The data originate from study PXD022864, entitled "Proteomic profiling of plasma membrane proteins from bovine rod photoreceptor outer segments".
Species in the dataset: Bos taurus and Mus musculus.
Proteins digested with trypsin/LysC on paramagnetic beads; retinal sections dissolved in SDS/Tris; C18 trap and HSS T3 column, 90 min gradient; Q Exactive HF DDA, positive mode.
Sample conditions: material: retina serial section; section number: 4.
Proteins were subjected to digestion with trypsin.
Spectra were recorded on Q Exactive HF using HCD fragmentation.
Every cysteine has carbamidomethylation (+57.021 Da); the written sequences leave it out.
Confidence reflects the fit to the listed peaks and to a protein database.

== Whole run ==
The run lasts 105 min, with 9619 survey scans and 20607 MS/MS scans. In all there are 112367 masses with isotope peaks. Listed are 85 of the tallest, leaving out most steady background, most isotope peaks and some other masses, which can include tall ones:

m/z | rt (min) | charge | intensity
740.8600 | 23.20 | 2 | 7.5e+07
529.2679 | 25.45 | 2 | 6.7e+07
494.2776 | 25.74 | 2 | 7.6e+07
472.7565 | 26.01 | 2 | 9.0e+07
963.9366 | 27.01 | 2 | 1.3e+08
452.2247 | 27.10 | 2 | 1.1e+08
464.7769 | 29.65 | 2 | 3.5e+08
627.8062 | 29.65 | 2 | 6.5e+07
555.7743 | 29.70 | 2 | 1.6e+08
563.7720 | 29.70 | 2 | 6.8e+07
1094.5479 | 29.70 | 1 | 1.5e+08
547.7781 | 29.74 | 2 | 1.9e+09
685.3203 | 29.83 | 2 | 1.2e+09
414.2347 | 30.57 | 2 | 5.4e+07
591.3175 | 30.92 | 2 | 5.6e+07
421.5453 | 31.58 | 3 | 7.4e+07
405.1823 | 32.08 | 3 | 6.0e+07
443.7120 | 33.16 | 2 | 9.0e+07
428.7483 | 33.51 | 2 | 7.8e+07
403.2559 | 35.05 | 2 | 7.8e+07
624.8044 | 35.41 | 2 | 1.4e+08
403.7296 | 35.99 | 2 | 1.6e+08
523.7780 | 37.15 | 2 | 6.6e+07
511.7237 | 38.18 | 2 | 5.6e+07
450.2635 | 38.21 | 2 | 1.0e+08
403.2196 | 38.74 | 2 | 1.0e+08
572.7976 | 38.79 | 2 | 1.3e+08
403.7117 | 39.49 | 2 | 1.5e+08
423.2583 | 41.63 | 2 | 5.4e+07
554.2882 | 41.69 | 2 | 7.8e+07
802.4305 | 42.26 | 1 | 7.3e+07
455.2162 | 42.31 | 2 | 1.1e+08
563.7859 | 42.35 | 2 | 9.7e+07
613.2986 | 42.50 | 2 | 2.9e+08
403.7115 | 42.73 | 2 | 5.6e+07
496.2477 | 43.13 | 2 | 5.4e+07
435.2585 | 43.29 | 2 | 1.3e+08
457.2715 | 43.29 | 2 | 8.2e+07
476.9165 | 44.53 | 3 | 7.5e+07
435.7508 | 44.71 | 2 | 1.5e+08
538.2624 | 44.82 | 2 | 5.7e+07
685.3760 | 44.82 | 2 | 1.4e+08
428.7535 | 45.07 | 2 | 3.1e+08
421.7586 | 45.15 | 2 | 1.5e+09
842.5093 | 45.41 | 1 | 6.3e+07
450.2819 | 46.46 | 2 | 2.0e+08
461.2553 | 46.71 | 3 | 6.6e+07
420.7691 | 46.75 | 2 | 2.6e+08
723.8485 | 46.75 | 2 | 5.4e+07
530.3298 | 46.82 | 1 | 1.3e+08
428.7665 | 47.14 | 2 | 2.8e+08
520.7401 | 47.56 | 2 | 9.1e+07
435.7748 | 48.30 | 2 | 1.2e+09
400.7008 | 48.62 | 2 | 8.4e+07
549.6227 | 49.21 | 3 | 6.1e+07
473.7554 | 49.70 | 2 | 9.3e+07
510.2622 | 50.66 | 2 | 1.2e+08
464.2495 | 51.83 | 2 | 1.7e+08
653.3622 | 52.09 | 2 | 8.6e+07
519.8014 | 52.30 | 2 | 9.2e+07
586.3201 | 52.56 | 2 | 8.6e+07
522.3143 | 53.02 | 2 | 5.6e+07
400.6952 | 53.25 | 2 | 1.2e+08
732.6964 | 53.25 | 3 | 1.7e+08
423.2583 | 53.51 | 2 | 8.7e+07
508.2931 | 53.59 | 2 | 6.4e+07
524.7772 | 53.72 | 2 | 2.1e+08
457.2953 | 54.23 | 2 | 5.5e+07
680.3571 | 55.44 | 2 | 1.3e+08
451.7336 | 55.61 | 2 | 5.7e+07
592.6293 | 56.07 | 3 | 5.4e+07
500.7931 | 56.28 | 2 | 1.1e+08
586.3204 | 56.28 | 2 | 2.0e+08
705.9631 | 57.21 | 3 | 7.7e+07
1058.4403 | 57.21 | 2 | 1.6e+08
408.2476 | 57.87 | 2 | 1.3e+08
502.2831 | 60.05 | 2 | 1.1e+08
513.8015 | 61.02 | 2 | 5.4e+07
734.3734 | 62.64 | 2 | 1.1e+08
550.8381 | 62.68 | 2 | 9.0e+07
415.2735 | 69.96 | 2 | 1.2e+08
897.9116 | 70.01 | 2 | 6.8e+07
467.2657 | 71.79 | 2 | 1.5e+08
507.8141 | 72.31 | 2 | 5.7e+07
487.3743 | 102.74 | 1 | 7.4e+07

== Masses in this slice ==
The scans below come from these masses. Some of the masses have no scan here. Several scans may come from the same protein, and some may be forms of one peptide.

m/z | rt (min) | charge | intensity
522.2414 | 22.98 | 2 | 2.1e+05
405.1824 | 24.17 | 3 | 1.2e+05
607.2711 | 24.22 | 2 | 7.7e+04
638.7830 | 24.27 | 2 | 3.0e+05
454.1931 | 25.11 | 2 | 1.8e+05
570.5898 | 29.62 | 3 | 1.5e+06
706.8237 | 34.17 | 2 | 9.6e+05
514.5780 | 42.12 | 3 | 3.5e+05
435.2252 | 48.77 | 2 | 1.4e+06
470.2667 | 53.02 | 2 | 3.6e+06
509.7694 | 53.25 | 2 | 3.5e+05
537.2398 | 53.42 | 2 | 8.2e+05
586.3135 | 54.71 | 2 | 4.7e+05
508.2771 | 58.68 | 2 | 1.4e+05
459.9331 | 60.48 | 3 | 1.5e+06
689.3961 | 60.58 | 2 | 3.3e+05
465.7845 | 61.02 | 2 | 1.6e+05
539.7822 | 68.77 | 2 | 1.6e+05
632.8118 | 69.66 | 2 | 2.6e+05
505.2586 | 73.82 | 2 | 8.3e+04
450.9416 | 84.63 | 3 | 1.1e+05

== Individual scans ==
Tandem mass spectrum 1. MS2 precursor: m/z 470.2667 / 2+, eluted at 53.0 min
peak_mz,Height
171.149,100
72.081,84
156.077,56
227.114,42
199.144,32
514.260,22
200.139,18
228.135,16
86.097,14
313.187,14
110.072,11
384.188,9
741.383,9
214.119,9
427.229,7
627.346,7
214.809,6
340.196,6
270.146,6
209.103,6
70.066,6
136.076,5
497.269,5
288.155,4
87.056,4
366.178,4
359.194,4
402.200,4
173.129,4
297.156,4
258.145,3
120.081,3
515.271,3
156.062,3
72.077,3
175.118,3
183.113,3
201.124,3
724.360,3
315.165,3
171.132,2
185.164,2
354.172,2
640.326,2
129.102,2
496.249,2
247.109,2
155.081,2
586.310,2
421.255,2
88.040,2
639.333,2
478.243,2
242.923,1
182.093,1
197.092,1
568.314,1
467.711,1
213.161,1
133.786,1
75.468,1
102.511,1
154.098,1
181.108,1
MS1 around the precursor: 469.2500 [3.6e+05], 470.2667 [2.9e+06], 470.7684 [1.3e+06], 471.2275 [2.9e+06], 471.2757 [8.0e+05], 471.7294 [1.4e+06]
Top hit: VVNLSSIAH (very strong, 99%)
Protein: Retinol dehydrogenase 12 (Rdh12, Q8BYK4)
Fragment assignments:
- a(2), 171.15
- immonium V, 72.08
- y(1), 156.08
- y(2), 227.11
- b(2), 199.14
- y(5), 514.26
- NL-CO internal, 200.14
- NL internal, 228.14
- immonium L/I, 86.10
- b(3), 313.19
- immonium H, 110.07
- y(7), 741.38
- y(4)²⁺, 214.12
- y(4), 427.23
- y(6), 627.35
- y(3), 340.20
- LSS-H2O internal, 270.15
- y(2)-H2O, 209.10
- LSS internal, 288.16
- immonium N, 87.06
- SSIA internal, 359.19
- NLSS internal, 402.20
- LS-CO internal, 173.13
- NLS-H2O internal, 297.16
- LS-H2O internal, 183.11
- LS internal, 201.12
- y(7)-NH3, 724.36
- NLS internal, 315.17
- y(5)-H2O, 496.25

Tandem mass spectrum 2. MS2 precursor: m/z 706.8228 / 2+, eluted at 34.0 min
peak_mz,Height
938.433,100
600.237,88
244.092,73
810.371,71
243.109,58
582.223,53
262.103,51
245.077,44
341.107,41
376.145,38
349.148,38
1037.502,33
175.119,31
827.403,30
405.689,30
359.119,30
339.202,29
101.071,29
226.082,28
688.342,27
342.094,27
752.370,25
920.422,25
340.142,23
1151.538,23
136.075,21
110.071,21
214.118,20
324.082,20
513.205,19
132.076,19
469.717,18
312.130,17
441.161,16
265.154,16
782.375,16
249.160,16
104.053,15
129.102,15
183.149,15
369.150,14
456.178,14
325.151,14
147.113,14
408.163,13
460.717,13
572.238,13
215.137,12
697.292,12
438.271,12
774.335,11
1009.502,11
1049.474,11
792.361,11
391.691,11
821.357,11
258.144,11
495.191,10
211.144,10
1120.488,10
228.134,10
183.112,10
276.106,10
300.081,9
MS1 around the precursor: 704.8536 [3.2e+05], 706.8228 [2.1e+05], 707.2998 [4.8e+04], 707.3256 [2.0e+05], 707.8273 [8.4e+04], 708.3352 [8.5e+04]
Top hit: SSHGSGSPLQVNQD (very strong, 99%)
Protein: LBH domain containing 1 (Lbhd1, A0A087WPA0)
Fragment assignments:
- b(10), 938.43
- b(7), 600.24
- y(2)-H2O, 244.09
- b(9), 810.37
- NQ internal, 243.11
- b(7)-H2O, 582.22
- y(2), 262.10
- y(2)-NH3, 245.08
- y(3), 376.15
- b(8)²⁺, 349.15
- b(11), 1037.50
- b(9)²⁺, 405.69
- y(3)-NH3, 359.12
- PLQ internal, 339.20
- immonium Q, 101.07
- b(10)-H2O, 920.42
- b(8)-H2O²⁺, 340.14
- b(12), 1151.54
- immonium H, 110.07
- VN internal, 214.12
- b(6), 513.21
- b(10)²⁺, 469.72
- b(3), 312.13
- a(9), 782.38
- PL-CO internal, 183.15
- b(4), 369.15
- b(5), 456.18
- b(10)-H2O²⁺, 460.72
- a(7), 572.24
- b(8), 697.29
- PLQV internal, 438.27
- a(11), 1009.50
- b(9)-H2O, 792.36
- b(6)-H2O, 495.19
- PL internal, 211.14
- QV internal, 228.13

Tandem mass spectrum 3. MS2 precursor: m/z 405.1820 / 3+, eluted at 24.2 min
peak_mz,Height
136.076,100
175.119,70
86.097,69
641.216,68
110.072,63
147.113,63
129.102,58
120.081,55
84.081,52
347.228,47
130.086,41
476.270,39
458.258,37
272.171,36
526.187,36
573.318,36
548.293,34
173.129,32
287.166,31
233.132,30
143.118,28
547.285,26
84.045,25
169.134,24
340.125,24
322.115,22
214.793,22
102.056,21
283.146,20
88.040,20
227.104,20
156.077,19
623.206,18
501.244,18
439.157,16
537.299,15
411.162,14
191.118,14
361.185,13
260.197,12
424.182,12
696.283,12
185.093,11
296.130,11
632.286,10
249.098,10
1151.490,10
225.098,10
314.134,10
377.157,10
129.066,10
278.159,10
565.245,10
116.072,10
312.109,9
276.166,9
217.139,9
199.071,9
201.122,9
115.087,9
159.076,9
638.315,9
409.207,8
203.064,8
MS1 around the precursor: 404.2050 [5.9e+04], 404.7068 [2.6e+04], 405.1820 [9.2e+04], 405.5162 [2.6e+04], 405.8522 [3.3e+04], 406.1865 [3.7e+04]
Top hit: DSHADDPESIK (very strong, 99%)
Protein: Eukaryotic translation initiation factor 4 gamma 3 (Eif4g3, Q80XI3)
Fragment assignments:
- immonium L/I, 86.10
- b(6), 641.22
- immonium H, 110.07
- y(1), 147.11
- y(1)-H2O, 129.10
- immonium K-NH3, 84.08
- y(3), 347.23
- y(1)-NH3, 130.09
- y(4), 476.27
- y(4)-H2O, 458.26
- b(5), 526.19
- y(5), 573.32
- SI-CO internal, 173.13
- y(5)²⁺, 287.17
- immonium E-H2O, 84.05
- b(3), 340.13
- b(3)-H2O, 322.12
- immonium E, 102.06
- a(1), 88.04
- PE internal, 227.10
- b(6)-H2O, 623.21
- HADD internal, 439.16
- b(4), 411.16
- y(2), 260.20
- SH internal, 225.10
- PES internal, 314.13
- y(5)-H2O²⁺, 278.16
- b(6)-H2O²⁺, 312.11
- SI internal, 201.12
- b(2), 203.06

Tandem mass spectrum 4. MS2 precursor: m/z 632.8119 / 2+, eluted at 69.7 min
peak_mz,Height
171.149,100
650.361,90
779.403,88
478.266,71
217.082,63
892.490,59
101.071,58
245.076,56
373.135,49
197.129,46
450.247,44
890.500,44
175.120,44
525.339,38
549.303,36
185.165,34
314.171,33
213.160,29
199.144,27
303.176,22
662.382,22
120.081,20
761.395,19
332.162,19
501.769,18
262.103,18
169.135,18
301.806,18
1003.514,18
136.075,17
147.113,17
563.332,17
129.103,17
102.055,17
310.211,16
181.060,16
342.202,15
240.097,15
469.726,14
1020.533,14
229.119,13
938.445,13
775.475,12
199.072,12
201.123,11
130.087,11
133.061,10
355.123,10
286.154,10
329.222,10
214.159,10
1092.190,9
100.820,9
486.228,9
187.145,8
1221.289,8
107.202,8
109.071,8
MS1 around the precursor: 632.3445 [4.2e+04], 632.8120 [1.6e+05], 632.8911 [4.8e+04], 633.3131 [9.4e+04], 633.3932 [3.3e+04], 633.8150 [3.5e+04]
Top hit: DEQLESLFQR (very strong, 99%)
Protein: Eukaryotic translation initiation factor 2 subunit 1 (Eif2s1, Q6ZWX6)
Fragment assignments:
- y(5), 650.36
- y(6), 779.40
- a(2), 217.08
- y(7), 892.49
- immonium Q, 101.07
- b(2), 245.08
- b(3), 373.14
- y(3), 450.25
- y(1), 175.12
- y(2), 303.18
- immonium F, 120.08
- y(6)-H2O, 761.40
- y(8)-H2O²⁺, 501.77
- y(8)-NH3, 1003.51
- y(4), 563.33
- immonium E, 102.06
- y(8), 1020.53
- SL internal, 201.12
- b(3)-H2O, 355.12
- y(2)-NH3, 286.15
- b(4), 486.23

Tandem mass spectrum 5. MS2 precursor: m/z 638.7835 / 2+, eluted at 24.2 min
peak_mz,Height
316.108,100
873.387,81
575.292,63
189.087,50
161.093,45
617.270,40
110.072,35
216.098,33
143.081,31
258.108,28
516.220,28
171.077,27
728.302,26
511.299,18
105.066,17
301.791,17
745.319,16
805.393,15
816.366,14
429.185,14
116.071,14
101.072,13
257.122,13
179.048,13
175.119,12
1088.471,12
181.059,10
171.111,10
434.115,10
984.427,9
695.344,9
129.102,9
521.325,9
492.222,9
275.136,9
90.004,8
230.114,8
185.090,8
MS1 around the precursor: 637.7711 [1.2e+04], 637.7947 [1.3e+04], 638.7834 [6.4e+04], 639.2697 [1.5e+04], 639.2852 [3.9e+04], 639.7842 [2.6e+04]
Top hit: STSQGAQTSLHC (very strong, 99%)
Protein: Retinol dehydrogenase 12 (Rdh12, Q8BYK4)
Fragment assignments:
- y(2), 316.11
- y(8), 873.39
- b(2), 189.09
- a(2), 161.09
- y(5), 617.27
- immonium H, 110.07
- SQ internal, 216.10
- b(3)-H2O, 258.11
- y(4), 516.22
- b(2)-H2O, 171.08
- y(6)-NH3, 728.30
- y(6), 745.32
- y(7), 816.37
- y(3), 429.19
- immonium Q, 101.07
- QGA internal, 257.12
- y(1), 179.05
- y(10), 1088.47
- y(9)-NH3, 984.43
- y(9)-H2O²⁺, 492.22
- QT internal, 230.11

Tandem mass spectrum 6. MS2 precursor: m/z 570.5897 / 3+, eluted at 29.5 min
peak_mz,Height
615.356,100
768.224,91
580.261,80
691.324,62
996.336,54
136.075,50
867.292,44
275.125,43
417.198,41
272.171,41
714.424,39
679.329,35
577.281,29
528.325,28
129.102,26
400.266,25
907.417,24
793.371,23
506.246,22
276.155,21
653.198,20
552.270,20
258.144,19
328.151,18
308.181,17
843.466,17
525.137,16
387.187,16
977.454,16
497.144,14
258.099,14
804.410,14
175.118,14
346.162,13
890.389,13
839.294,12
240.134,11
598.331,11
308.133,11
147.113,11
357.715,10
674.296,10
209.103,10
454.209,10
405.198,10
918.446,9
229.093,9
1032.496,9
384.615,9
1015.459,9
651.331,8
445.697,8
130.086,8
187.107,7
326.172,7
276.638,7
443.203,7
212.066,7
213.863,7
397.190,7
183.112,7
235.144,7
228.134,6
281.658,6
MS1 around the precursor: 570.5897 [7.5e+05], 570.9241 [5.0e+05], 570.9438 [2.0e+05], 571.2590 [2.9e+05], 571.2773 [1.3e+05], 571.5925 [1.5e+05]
Top hit: CEDHQ[-17.0265]DVEVSQKPR (weak, 50%)
Protein: LBH domain containing 1 (Lbhd1, A0A087WPA0), if the peptide is right
Fragment assignments:
- y(5), 615.36
- b(6), 768.22
- b(8), 996.34
- b(7), 867.29
- y(2), 272.17
- y(6), 714.42
- y(4), 528.33
- y(3), 400.27
- b(5), 653.20
- y(5)²⁺, 308.18
- y(7), 843.47
- y(1), 175.12
- a(7), 839.29
- y(5)-NH3, 598.33
- y(6)²⁺, 357.72
- b(6)²⁺, 384.62

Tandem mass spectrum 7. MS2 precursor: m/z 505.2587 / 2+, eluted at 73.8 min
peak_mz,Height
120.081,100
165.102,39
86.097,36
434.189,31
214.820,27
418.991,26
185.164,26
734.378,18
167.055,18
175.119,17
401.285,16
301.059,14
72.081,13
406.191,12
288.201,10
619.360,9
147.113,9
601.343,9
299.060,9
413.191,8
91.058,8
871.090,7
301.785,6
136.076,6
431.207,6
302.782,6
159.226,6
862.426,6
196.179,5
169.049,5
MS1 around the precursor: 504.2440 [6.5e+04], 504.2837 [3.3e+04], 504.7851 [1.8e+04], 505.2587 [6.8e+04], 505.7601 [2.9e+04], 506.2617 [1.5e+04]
Top hit: FQDW[+31.9898]LLR (strong, 90%)
Protein: Small integral membrane protein 40 (Smim40, A0A2I3BQC3)
Fragment assignments:
- immonium F, 120.08
- immonium L/I, 86.10
- y(5), 734.38
- y(1), 175.12
- y(3), 401.29
- y(2), 288.20
- y(4), 619.36
- y(4)-H2O, 601.34
- y(6), 862.43

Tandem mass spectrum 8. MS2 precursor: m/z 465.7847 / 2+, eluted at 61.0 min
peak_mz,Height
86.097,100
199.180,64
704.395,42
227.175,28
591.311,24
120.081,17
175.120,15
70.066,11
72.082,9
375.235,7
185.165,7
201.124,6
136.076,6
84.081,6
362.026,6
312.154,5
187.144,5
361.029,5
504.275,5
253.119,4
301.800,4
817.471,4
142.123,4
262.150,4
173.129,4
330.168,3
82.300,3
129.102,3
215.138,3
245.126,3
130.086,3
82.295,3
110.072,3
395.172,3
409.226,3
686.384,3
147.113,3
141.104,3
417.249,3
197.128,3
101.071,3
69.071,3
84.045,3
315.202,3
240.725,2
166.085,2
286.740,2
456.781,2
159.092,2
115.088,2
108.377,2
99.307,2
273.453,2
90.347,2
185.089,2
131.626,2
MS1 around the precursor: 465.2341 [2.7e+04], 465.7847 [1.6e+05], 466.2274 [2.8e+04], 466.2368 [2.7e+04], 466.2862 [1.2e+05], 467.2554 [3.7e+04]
Top hit: ILLSELSR (strong, 95%); LLLSEISR (very weak, 5%)
Protein: Eukaryotic translation initiation factor 2 subunit 1 (Eif2s1, Q6ZWX6) (or a close relative)
Fragment assignments, assuming the first:
- immonium L/I, 86.10
- a(2), 199.18
- y(6), 704.40
- b(2), 227.18
- y(5), 591.31
- y(1), 175.12
- y(3), 375.24
- LS internal, 201.12
- LSE-H2O internal, 312.15
- y(4), 504.28
- y(7), 817.47
- y(2), 262.15
- LS-CO internal, 173.13
- LSE internal, 330.17
- y(2)-NH3, 245.13
- y(6)-H2O, 686.38
- immonium E-H2O, 84.05
- p-H2O²⁺, 456.78

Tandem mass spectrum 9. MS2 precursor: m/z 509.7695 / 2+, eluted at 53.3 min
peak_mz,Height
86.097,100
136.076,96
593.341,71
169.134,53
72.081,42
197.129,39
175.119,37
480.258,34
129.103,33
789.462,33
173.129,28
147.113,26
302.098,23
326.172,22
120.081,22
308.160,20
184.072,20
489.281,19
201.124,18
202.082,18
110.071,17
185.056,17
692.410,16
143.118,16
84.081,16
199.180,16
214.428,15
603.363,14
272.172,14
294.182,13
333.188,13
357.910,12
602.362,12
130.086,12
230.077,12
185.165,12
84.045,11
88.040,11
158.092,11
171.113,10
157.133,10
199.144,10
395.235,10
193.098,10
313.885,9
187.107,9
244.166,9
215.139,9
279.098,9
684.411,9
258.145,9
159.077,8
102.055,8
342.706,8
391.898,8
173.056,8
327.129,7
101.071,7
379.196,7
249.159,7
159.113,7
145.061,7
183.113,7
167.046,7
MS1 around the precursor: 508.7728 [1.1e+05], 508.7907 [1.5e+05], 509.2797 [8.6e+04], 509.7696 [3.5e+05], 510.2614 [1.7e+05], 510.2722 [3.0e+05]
Top hit: NDPVLFASR (very strong, 99%)
Protein: Lysophosphatidylcholine acyltransferase 2 (Lpcat2, Q8BYI6)
Fragment assignments:
- immonium L/I, 86.10
- y(5), 593.34
- immonium V, 72.08
- y(1), 175.12
- y(4), 480.26
- y(7), 789.46
- immonium F, 120.08
- a(2), 202.08
- y(6), 692.41
- y(3), 333.19
- b(2), 230.08
- immonium D, 88.04
- y(1)-NH3, 158.09
- y(7)²⁺, 395.24
- b(3), 327.13

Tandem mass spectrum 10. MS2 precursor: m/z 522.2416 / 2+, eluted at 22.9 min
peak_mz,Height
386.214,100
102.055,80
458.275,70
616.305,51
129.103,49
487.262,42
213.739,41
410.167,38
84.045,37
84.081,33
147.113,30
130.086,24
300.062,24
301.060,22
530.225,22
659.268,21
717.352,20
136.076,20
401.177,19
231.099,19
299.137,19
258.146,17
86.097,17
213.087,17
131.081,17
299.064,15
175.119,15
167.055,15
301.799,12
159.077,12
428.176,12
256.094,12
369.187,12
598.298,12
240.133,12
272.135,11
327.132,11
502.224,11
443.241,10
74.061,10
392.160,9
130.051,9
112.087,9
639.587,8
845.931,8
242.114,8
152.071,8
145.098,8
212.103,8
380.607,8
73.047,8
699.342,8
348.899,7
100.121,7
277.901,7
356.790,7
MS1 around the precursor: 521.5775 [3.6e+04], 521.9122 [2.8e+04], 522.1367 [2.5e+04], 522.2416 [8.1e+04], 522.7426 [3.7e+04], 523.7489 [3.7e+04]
Top hit: [-17.0265]-QGSATETPGGR (very strong, 99%)
Protein: LBH domain containing 1 (Lbhd1, A0A087WPA0)
Fragment assignments:
- y(4), 386.21
- immonium E, 102.06
- y(6), 616.31
- y(5), 487.26
- b(5)-H2O, 410.17
- a(1), 84.05
- y(7), 717.35
- a(4), 299.14
- y(1), 175.12
- b(5), 428.18
- b(3), 256.09
- y(4)-NH3, 369.19
- y(6)-H2O, 598.30
- y(3)-NH3, 272.14
- b(4), 327.13
- immonium T, 74.06
- immonium R-NH3, 112.09
- PGG internal, 212.10
- y(7)-H2O, 699.34

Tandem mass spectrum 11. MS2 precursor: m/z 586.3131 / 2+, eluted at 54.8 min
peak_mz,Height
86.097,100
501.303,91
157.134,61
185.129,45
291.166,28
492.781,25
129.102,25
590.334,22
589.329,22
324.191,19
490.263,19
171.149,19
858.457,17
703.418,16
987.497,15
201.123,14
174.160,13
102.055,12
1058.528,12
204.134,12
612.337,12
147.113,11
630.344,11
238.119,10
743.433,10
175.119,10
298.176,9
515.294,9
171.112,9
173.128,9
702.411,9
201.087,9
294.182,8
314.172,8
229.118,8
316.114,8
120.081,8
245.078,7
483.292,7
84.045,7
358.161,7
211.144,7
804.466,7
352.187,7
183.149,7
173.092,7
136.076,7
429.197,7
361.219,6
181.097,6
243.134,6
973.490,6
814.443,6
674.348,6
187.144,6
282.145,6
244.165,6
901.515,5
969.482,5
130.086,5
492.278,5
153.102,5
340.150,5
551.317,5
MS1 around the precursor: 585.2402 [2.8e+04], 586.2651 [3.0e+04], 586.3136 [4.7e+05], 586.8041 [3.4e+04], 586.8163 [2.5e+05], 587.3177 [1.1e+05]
Top hit: LAEDLEPLSGK (very strong, 99%)
Protein: Retinol dehydrogenase 12 (Rdh12, Q8BYK4)
Fragment assignments:
- immonium L/I, 86.10
- y(5), 501.30
- a(2), 157.13
- b(2), 185.13
- y(3), 291.17
- y(1)-H2O, 129.10
- y(8), 858.46
- y(9), 987.50
- LS internal, 201.12
- immonium E, 102.06
- y(10), 1058.53
- y(2), 204.13
- y(6)-H2O, 612.34
- y(1), 147.11
- y(6), 630.34
- y(7), 743.43
- PLS internal, 298.18
- LS-CO internal, 173.13
- AE internal, 201.09
- b(3), 314.17
- DL internal, 229.12
- AED internal, 316.11
- ED internal, 245.08
- y(5)-H2O, 483.29
- immonium E-H2O, 84.05
- EDL internal, 358.16
- PL internal, 211.14
- PL-CO internal, 183.15
- AE-CO internal, 173.09
- b(4), 429.20
- LE internal, 243.13
- y(9)-H2O, 969.48
- y(1)-NH3, 130.09
- EDL-H2O internal, 340.15

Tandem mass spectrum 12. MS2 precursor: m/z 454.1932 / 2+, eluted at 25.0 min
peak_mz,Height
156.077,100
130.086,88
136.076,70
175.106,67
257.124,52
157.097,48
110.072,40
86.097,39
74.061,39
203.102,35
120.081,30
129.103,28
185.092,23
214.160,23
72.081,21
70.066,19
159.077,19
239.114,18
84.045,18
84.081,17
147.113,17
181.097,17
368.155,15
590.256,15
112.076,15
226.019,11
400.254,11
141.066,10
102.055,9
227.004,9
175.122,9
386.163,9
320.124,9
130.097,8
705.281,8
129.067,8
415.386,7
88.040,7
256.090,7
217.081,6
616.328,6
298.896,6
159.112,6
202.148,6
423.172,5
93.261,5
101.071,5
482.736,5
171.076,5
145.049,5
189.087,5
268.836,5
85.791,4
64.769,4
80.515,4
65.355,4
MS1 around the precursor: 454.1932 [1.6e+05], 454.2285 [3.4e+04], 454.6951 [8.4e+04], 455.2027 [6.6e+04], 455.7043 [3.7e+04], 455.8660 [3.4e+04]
Top hit: TTDGFETH (very strong, 98%)
Protein: Retinol dehydrogenase 12 (Rdh12, Q8BYK4)
Fragment assignments:
- y(1), 156.08
- a(2), 175.11
- y(2), 257.12
- immonium H, 110.07
- a(1), 74.06
- b(2), 203.10
- immonium F, 120.08
- b(2)-H2O, 185.09
- y(2)-H2O, 239.11
- immonium E-H2O, 84.05
- y(3)-H2O, 368.16
- y(5), 590.26
- immonium E, 102.06
- y(3), 386.16
- DGF internal, 320.12
- y(6), 705.28
- immonium D, 88.04
- TD internal, 217.08
- TD-CO internal, 189.09

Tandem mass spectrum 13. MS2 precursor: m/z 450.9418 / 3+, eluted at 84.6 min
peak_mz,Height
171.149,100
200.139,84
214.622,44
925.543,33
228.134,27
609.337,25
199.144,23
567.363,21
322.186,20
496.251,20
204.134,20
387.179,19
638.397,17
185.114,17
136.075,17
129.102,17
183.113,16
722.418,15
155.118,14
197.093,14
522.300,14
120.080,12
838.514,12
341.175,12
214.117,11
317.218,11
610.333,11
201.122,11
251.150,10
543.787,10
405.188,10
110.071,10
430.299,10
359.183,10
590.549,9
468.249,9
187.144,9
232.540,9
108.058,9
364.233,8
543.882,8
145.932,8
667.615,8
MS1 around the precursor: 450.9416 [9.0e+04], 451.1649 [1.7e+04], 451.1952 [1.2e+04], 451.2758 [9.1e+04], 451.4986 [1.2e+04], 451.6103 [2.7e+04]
Compared with scan 1, the neutral mass is about 411.28 Da heavier. The peaks in common include that scan's b(2). Shifted by that mass: scan 1's y(1) to 567.36 (y(5) here), y(2) to 638.40 (y(6) here), y(4) to 838.51 (y(8) here), y(5) to 925.54 (y(9) here).
Top hit: VVNLSSIAHLIGK (very strong, 99%)
Protein: Retinol dehydrogenase 12 (Rdh12, Q8BYK4)
Fragment assignments:
- a(2), 171.15
- y(9), 925.54
- b(2), 199.14
- y(5), 567.36
- IAH internal, 322.19
- y(2), 204.13
- y(6), 638.40
- y(1)-H2O, 129.10
- y(8), 838.51
- y(3), 317.22
- immonium H, 110.07
- y(4), 430.30
- HLI internal, 364.23

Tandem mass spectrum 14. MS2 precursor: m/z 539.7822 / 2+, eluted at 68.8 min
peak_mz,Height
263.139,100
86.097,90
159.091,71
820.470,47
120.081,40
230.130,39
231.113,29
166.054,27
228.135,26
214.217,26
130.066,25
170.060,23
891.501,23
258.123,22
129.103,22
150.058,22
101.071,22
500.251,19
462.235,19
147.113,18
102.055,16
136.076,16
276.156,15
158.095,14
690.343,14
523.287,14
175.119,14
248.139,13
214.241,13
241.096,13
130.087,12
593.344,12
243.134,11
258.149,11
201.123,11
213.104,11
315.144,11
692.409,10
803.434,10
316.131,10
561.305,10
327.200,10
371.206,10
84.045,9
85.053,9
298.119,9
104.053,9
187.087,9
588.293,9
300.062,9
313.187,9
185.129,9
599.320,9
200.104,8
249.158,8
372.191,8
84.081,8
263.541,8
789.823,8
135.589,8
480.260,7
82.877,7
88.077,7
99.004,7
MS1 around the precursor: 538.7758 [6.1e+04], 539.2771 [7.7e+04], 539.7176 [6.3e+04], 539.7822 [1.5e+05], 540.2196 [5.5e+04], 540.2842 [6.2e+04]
Top hit: QFLEVWEK (very strong, 98%)
Protein: Acylamino-acid-releasing enzyme (Apeh, Q8R146)
Fragment assignments:
- immonium L/I, 86.10
- immonium W, 159.09
- immonium F, 120.08
- b(2)-H2O, 258.12
- y(1)-H2O, 129.10
- a(1), 101.07
- b(4)-H2O, 500.25
- y(3), 462.24
- y(1), 147.11
- immonium E, 102.06
- y(2), 276.16
- y(5), 690.34
- a(2), 248.14
- y(1)-NH3, 130.09
- y(2)-H2O, 258.15
- y(6), 803.43
- y(4), 561.31
- b(3)-H2O, 371.21
- immonium E-H2O, 84.05
- b(5)-H2O, 599.32
- b(3)-NH3, 372.19
- immonium K-NH3, 84.08

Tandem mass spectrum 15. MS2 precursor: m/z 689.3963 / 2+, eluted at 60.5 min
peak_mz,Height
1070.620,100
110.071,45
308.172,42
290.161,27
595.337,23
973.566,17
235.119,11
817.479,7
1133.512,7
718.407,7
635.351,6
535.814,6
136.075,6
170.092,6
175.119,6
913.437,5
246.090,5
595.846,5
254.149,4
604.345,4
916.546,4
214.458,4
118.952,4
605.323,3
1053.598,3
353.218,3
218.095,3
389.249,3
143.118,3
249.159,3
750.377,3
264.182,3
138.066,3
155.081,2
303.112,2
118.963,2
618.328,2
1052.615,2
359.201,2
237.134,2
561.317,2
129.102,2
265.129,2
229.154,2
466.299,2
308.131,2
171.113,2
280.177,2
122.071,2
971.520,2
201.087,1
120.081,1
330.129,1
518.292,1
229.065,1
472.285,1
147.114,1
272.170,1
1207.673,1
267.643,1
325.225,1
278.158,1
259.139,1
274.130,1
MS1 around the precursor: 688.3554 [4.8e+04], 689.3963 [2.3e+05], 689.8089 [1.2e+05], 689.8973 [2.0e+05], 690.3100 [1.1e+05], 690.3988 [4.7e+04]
Top hit: AVHPGVVLSEITR (very strong, 99%)
Protein: Retinol dehydrogenase 12 (Rdh12, Q8BYK4)
Fragment assignments:
- y(10), 1070.62
- immonium H, 110.07
- b(3), 308.17
- b(3)-H2O, 290.16
- y(11)-H2O²⁺, 595.34
- y(9), 973.57
- HP internal, 235.12
- y(7), 817.48
- y(6), 718.41
- y(10)²⁺, 535.81
- y(1), 175.12
- PGV internal, 254.15
- y(11)²⁺, 604.35
- y(8), 916.55
- y(5), 605.32
- y(10)-NH3, 1053.60
- PGVV internal, 353.22
- y(3), 389.25
- a(2), 143.12
- PG internal, 155.08
- y(10)-H2O, 1052.62
- VH internal, 237.13
- b(6), 561.32
- PGVVL internal, 466.30
- b(2), 171.11
- a(3), 280.18
- b(10)-H2O, 971.52
- y(4), 518.29
- y(11), 1207.67
- y(2)-NH3, 259.14

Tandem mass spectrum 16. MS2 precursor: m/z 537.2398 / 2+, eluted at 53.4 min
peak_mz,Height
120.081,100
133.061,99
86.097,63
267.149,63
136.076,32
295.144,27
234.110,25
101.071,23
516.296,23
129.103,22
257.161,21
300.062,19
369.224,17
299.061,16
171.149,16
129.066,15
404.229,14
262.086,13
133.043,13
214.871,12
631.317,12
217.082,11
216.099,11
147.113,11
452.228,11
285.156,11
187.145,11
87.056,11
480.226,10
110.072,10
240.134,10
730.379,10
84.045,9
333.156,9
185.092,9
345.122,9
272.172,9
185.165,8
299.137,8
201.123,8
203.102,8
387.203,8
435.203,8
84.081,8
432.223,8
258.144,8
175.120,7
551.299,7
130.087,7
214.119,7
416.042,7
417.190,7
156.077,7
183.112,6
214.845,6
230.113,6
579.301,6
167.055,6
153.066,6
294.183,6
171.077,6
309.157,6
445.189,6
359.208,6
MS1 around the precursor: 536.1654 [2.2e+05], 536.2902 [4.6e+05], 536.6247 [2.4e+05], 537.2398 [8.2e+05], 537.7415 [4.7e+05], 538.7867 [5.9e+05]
Top hit: FFAGGVCTTN (very strong, 99%)
Protein: Retinol dehydrogenase 12 (Rdh12, Q8BYK4)
Fragment assignments:
- immonium F, 120.08
- y(1), 133.06
- a(2), 267.15
- b(2), 295.14
- y(2), 234.11
- immonium C(cam), 133.04
- y(2)-NH3, 217.08
- y(2)-H2O, 216.10
- a(5), 452.23
- AGGV internal, 285.16
- immonium N, 87.06
- b(5), 480.23
- FAGG internal, 333.16
- a(6), 551.30
- GGV internal, 214.12
- b(6), 579.30

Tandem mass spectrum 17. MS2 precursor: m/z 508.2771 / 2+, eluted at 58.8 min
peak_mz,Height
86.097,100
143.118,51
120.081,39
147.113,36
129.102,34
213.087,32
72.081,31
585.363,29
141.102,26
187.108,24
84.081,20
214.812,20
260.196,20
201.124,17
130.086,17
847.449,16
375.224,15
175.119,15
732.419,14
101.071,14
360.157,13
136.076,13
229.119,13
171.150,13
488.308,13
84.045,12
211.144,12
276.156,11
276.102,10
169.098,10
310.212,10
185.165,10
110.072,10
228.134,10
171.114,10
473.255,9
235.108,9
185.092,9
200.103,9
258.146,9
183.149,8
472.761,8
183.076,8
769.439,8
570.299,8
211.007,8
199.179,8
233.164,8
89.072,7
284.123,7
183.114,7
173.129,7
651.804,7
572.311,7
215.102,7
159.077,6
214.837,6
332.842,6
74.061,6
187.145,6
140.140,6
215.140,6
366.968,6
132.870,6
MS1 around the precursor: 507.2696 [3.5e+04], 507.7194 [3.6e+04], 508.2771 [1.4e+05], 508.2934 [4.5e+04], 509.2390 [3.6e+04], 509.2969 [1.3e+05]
Top hit: APDFPIVEK (very strong, 99%)
Protein: BBSome complex member BBS4 (Bbs4, Q8C1Z7)
Fragment assignments:
- immonium L/I, 86.10
- immonium F, 120.08
- y(1), 147.11
- y(1)-H2O, 129.10
- PD internal, 213.09
- immonium V, 72.08
- y(5), 585.36
- a(2), 141.10
- immonium K-NH3, 84.08
- VE-CO internal, 201.12
- y(1)-NH3, 130.09
- y(7), 847.45
- y(3), 375.22
- y(6), 732.42
- PDF internal, 360.16
- VE internal, 229.12
- y(4), 488.31
- immonium E-H2O, 84.05
- PI internal, 211.14
- y(2), 276.16
- b(2), 169.10
- PIV internal, 310.21
- PD-CO internal, 185.09
- y(2)-H2O, 258.15
- PI-CO internal, 183.15
- y(8)²⁺, 472.76
- b(3), 284.12

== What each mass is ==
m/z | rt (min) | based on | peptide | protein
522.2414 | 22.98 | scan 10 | [-17.0265]-QGSATETPGGR | Lbhd1
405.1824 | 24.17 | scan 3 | DSHADDPESIK | Eif4g3
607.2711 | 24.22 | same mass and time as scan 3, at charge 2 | DSHADDPESIK | Eif4g3
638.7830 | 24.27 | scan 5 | STSQGAQTSLHC | Rdh12
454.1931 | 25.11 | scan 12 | TTDGFETH | Rdh12
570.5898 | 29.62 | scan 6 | CEDHQ[-17.0265]DVEVSQKPR (uncertain) | Lbhd1, if the peptide is right
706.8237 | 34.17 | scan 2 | SSHGSGSPLQVNQD | Lbhd1
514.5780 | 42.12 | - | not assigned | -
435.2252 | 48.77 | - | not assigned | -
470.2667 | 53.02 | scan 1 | VVNLSSIAH | Rdh12
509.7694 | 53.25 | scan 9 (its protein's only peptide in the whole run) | NDPVLFASR | Lpcat2 (rests on one peptide)
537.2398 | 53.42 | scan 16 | FFAGGVCTTN | Rdh12
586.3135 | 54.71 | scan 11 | LAEDLEPLSGK | Rdh12
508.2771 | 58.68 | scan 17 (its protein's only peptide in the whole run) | APDFPIVEK | Bbs4 (rests on one peptide)
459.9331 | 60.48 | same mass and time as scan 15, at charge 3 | AVHPGVVLSEITR | Rdh12
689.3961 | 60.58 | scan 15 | AVHPGVVLSEITR | Rdh12
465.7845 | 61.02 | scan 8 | ILLSELSR | Eif2s1 (or a close relative)
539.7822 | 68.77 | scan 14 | QFLEVWEK | Apeh
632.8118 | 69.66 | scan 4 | DEQLESLFQR | Eif2s1
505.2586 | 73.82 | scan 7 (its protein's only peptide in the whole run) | FQDW[+31.9898]LLR | Smim40 (rests on one peptide)
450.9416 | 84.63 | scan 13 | VVNLSSIAHLIGK | Rdh12

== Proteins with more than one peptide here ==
- Scans 1, 5, 11, 12, 13, 15 and 16: 7 peptides of Retinol dehydrogenase 12 (Rdh12, Q8BYK4). These scans cover residues 25-34, 136-143, 170-182, 227-239, 257-268 and 270-280 of its 316 residues.
- Scans 2 and 10: 2 peptides of LBH domain containing 1 (Lbhd1, A0A087WPA0). These scans cover residues 190-200 and 246-259 of its 259 residues. Scan 6 may belong here too.
- Scans 4 and 8: 2 peptides of Eukaryotic translation initiation factor 2 subunit 1 (Eif2s1, Q6ZWX6). These scans cover residues 46-53 and 124-133 of its 315 residues. 1 of the peptides could also come from a close relative.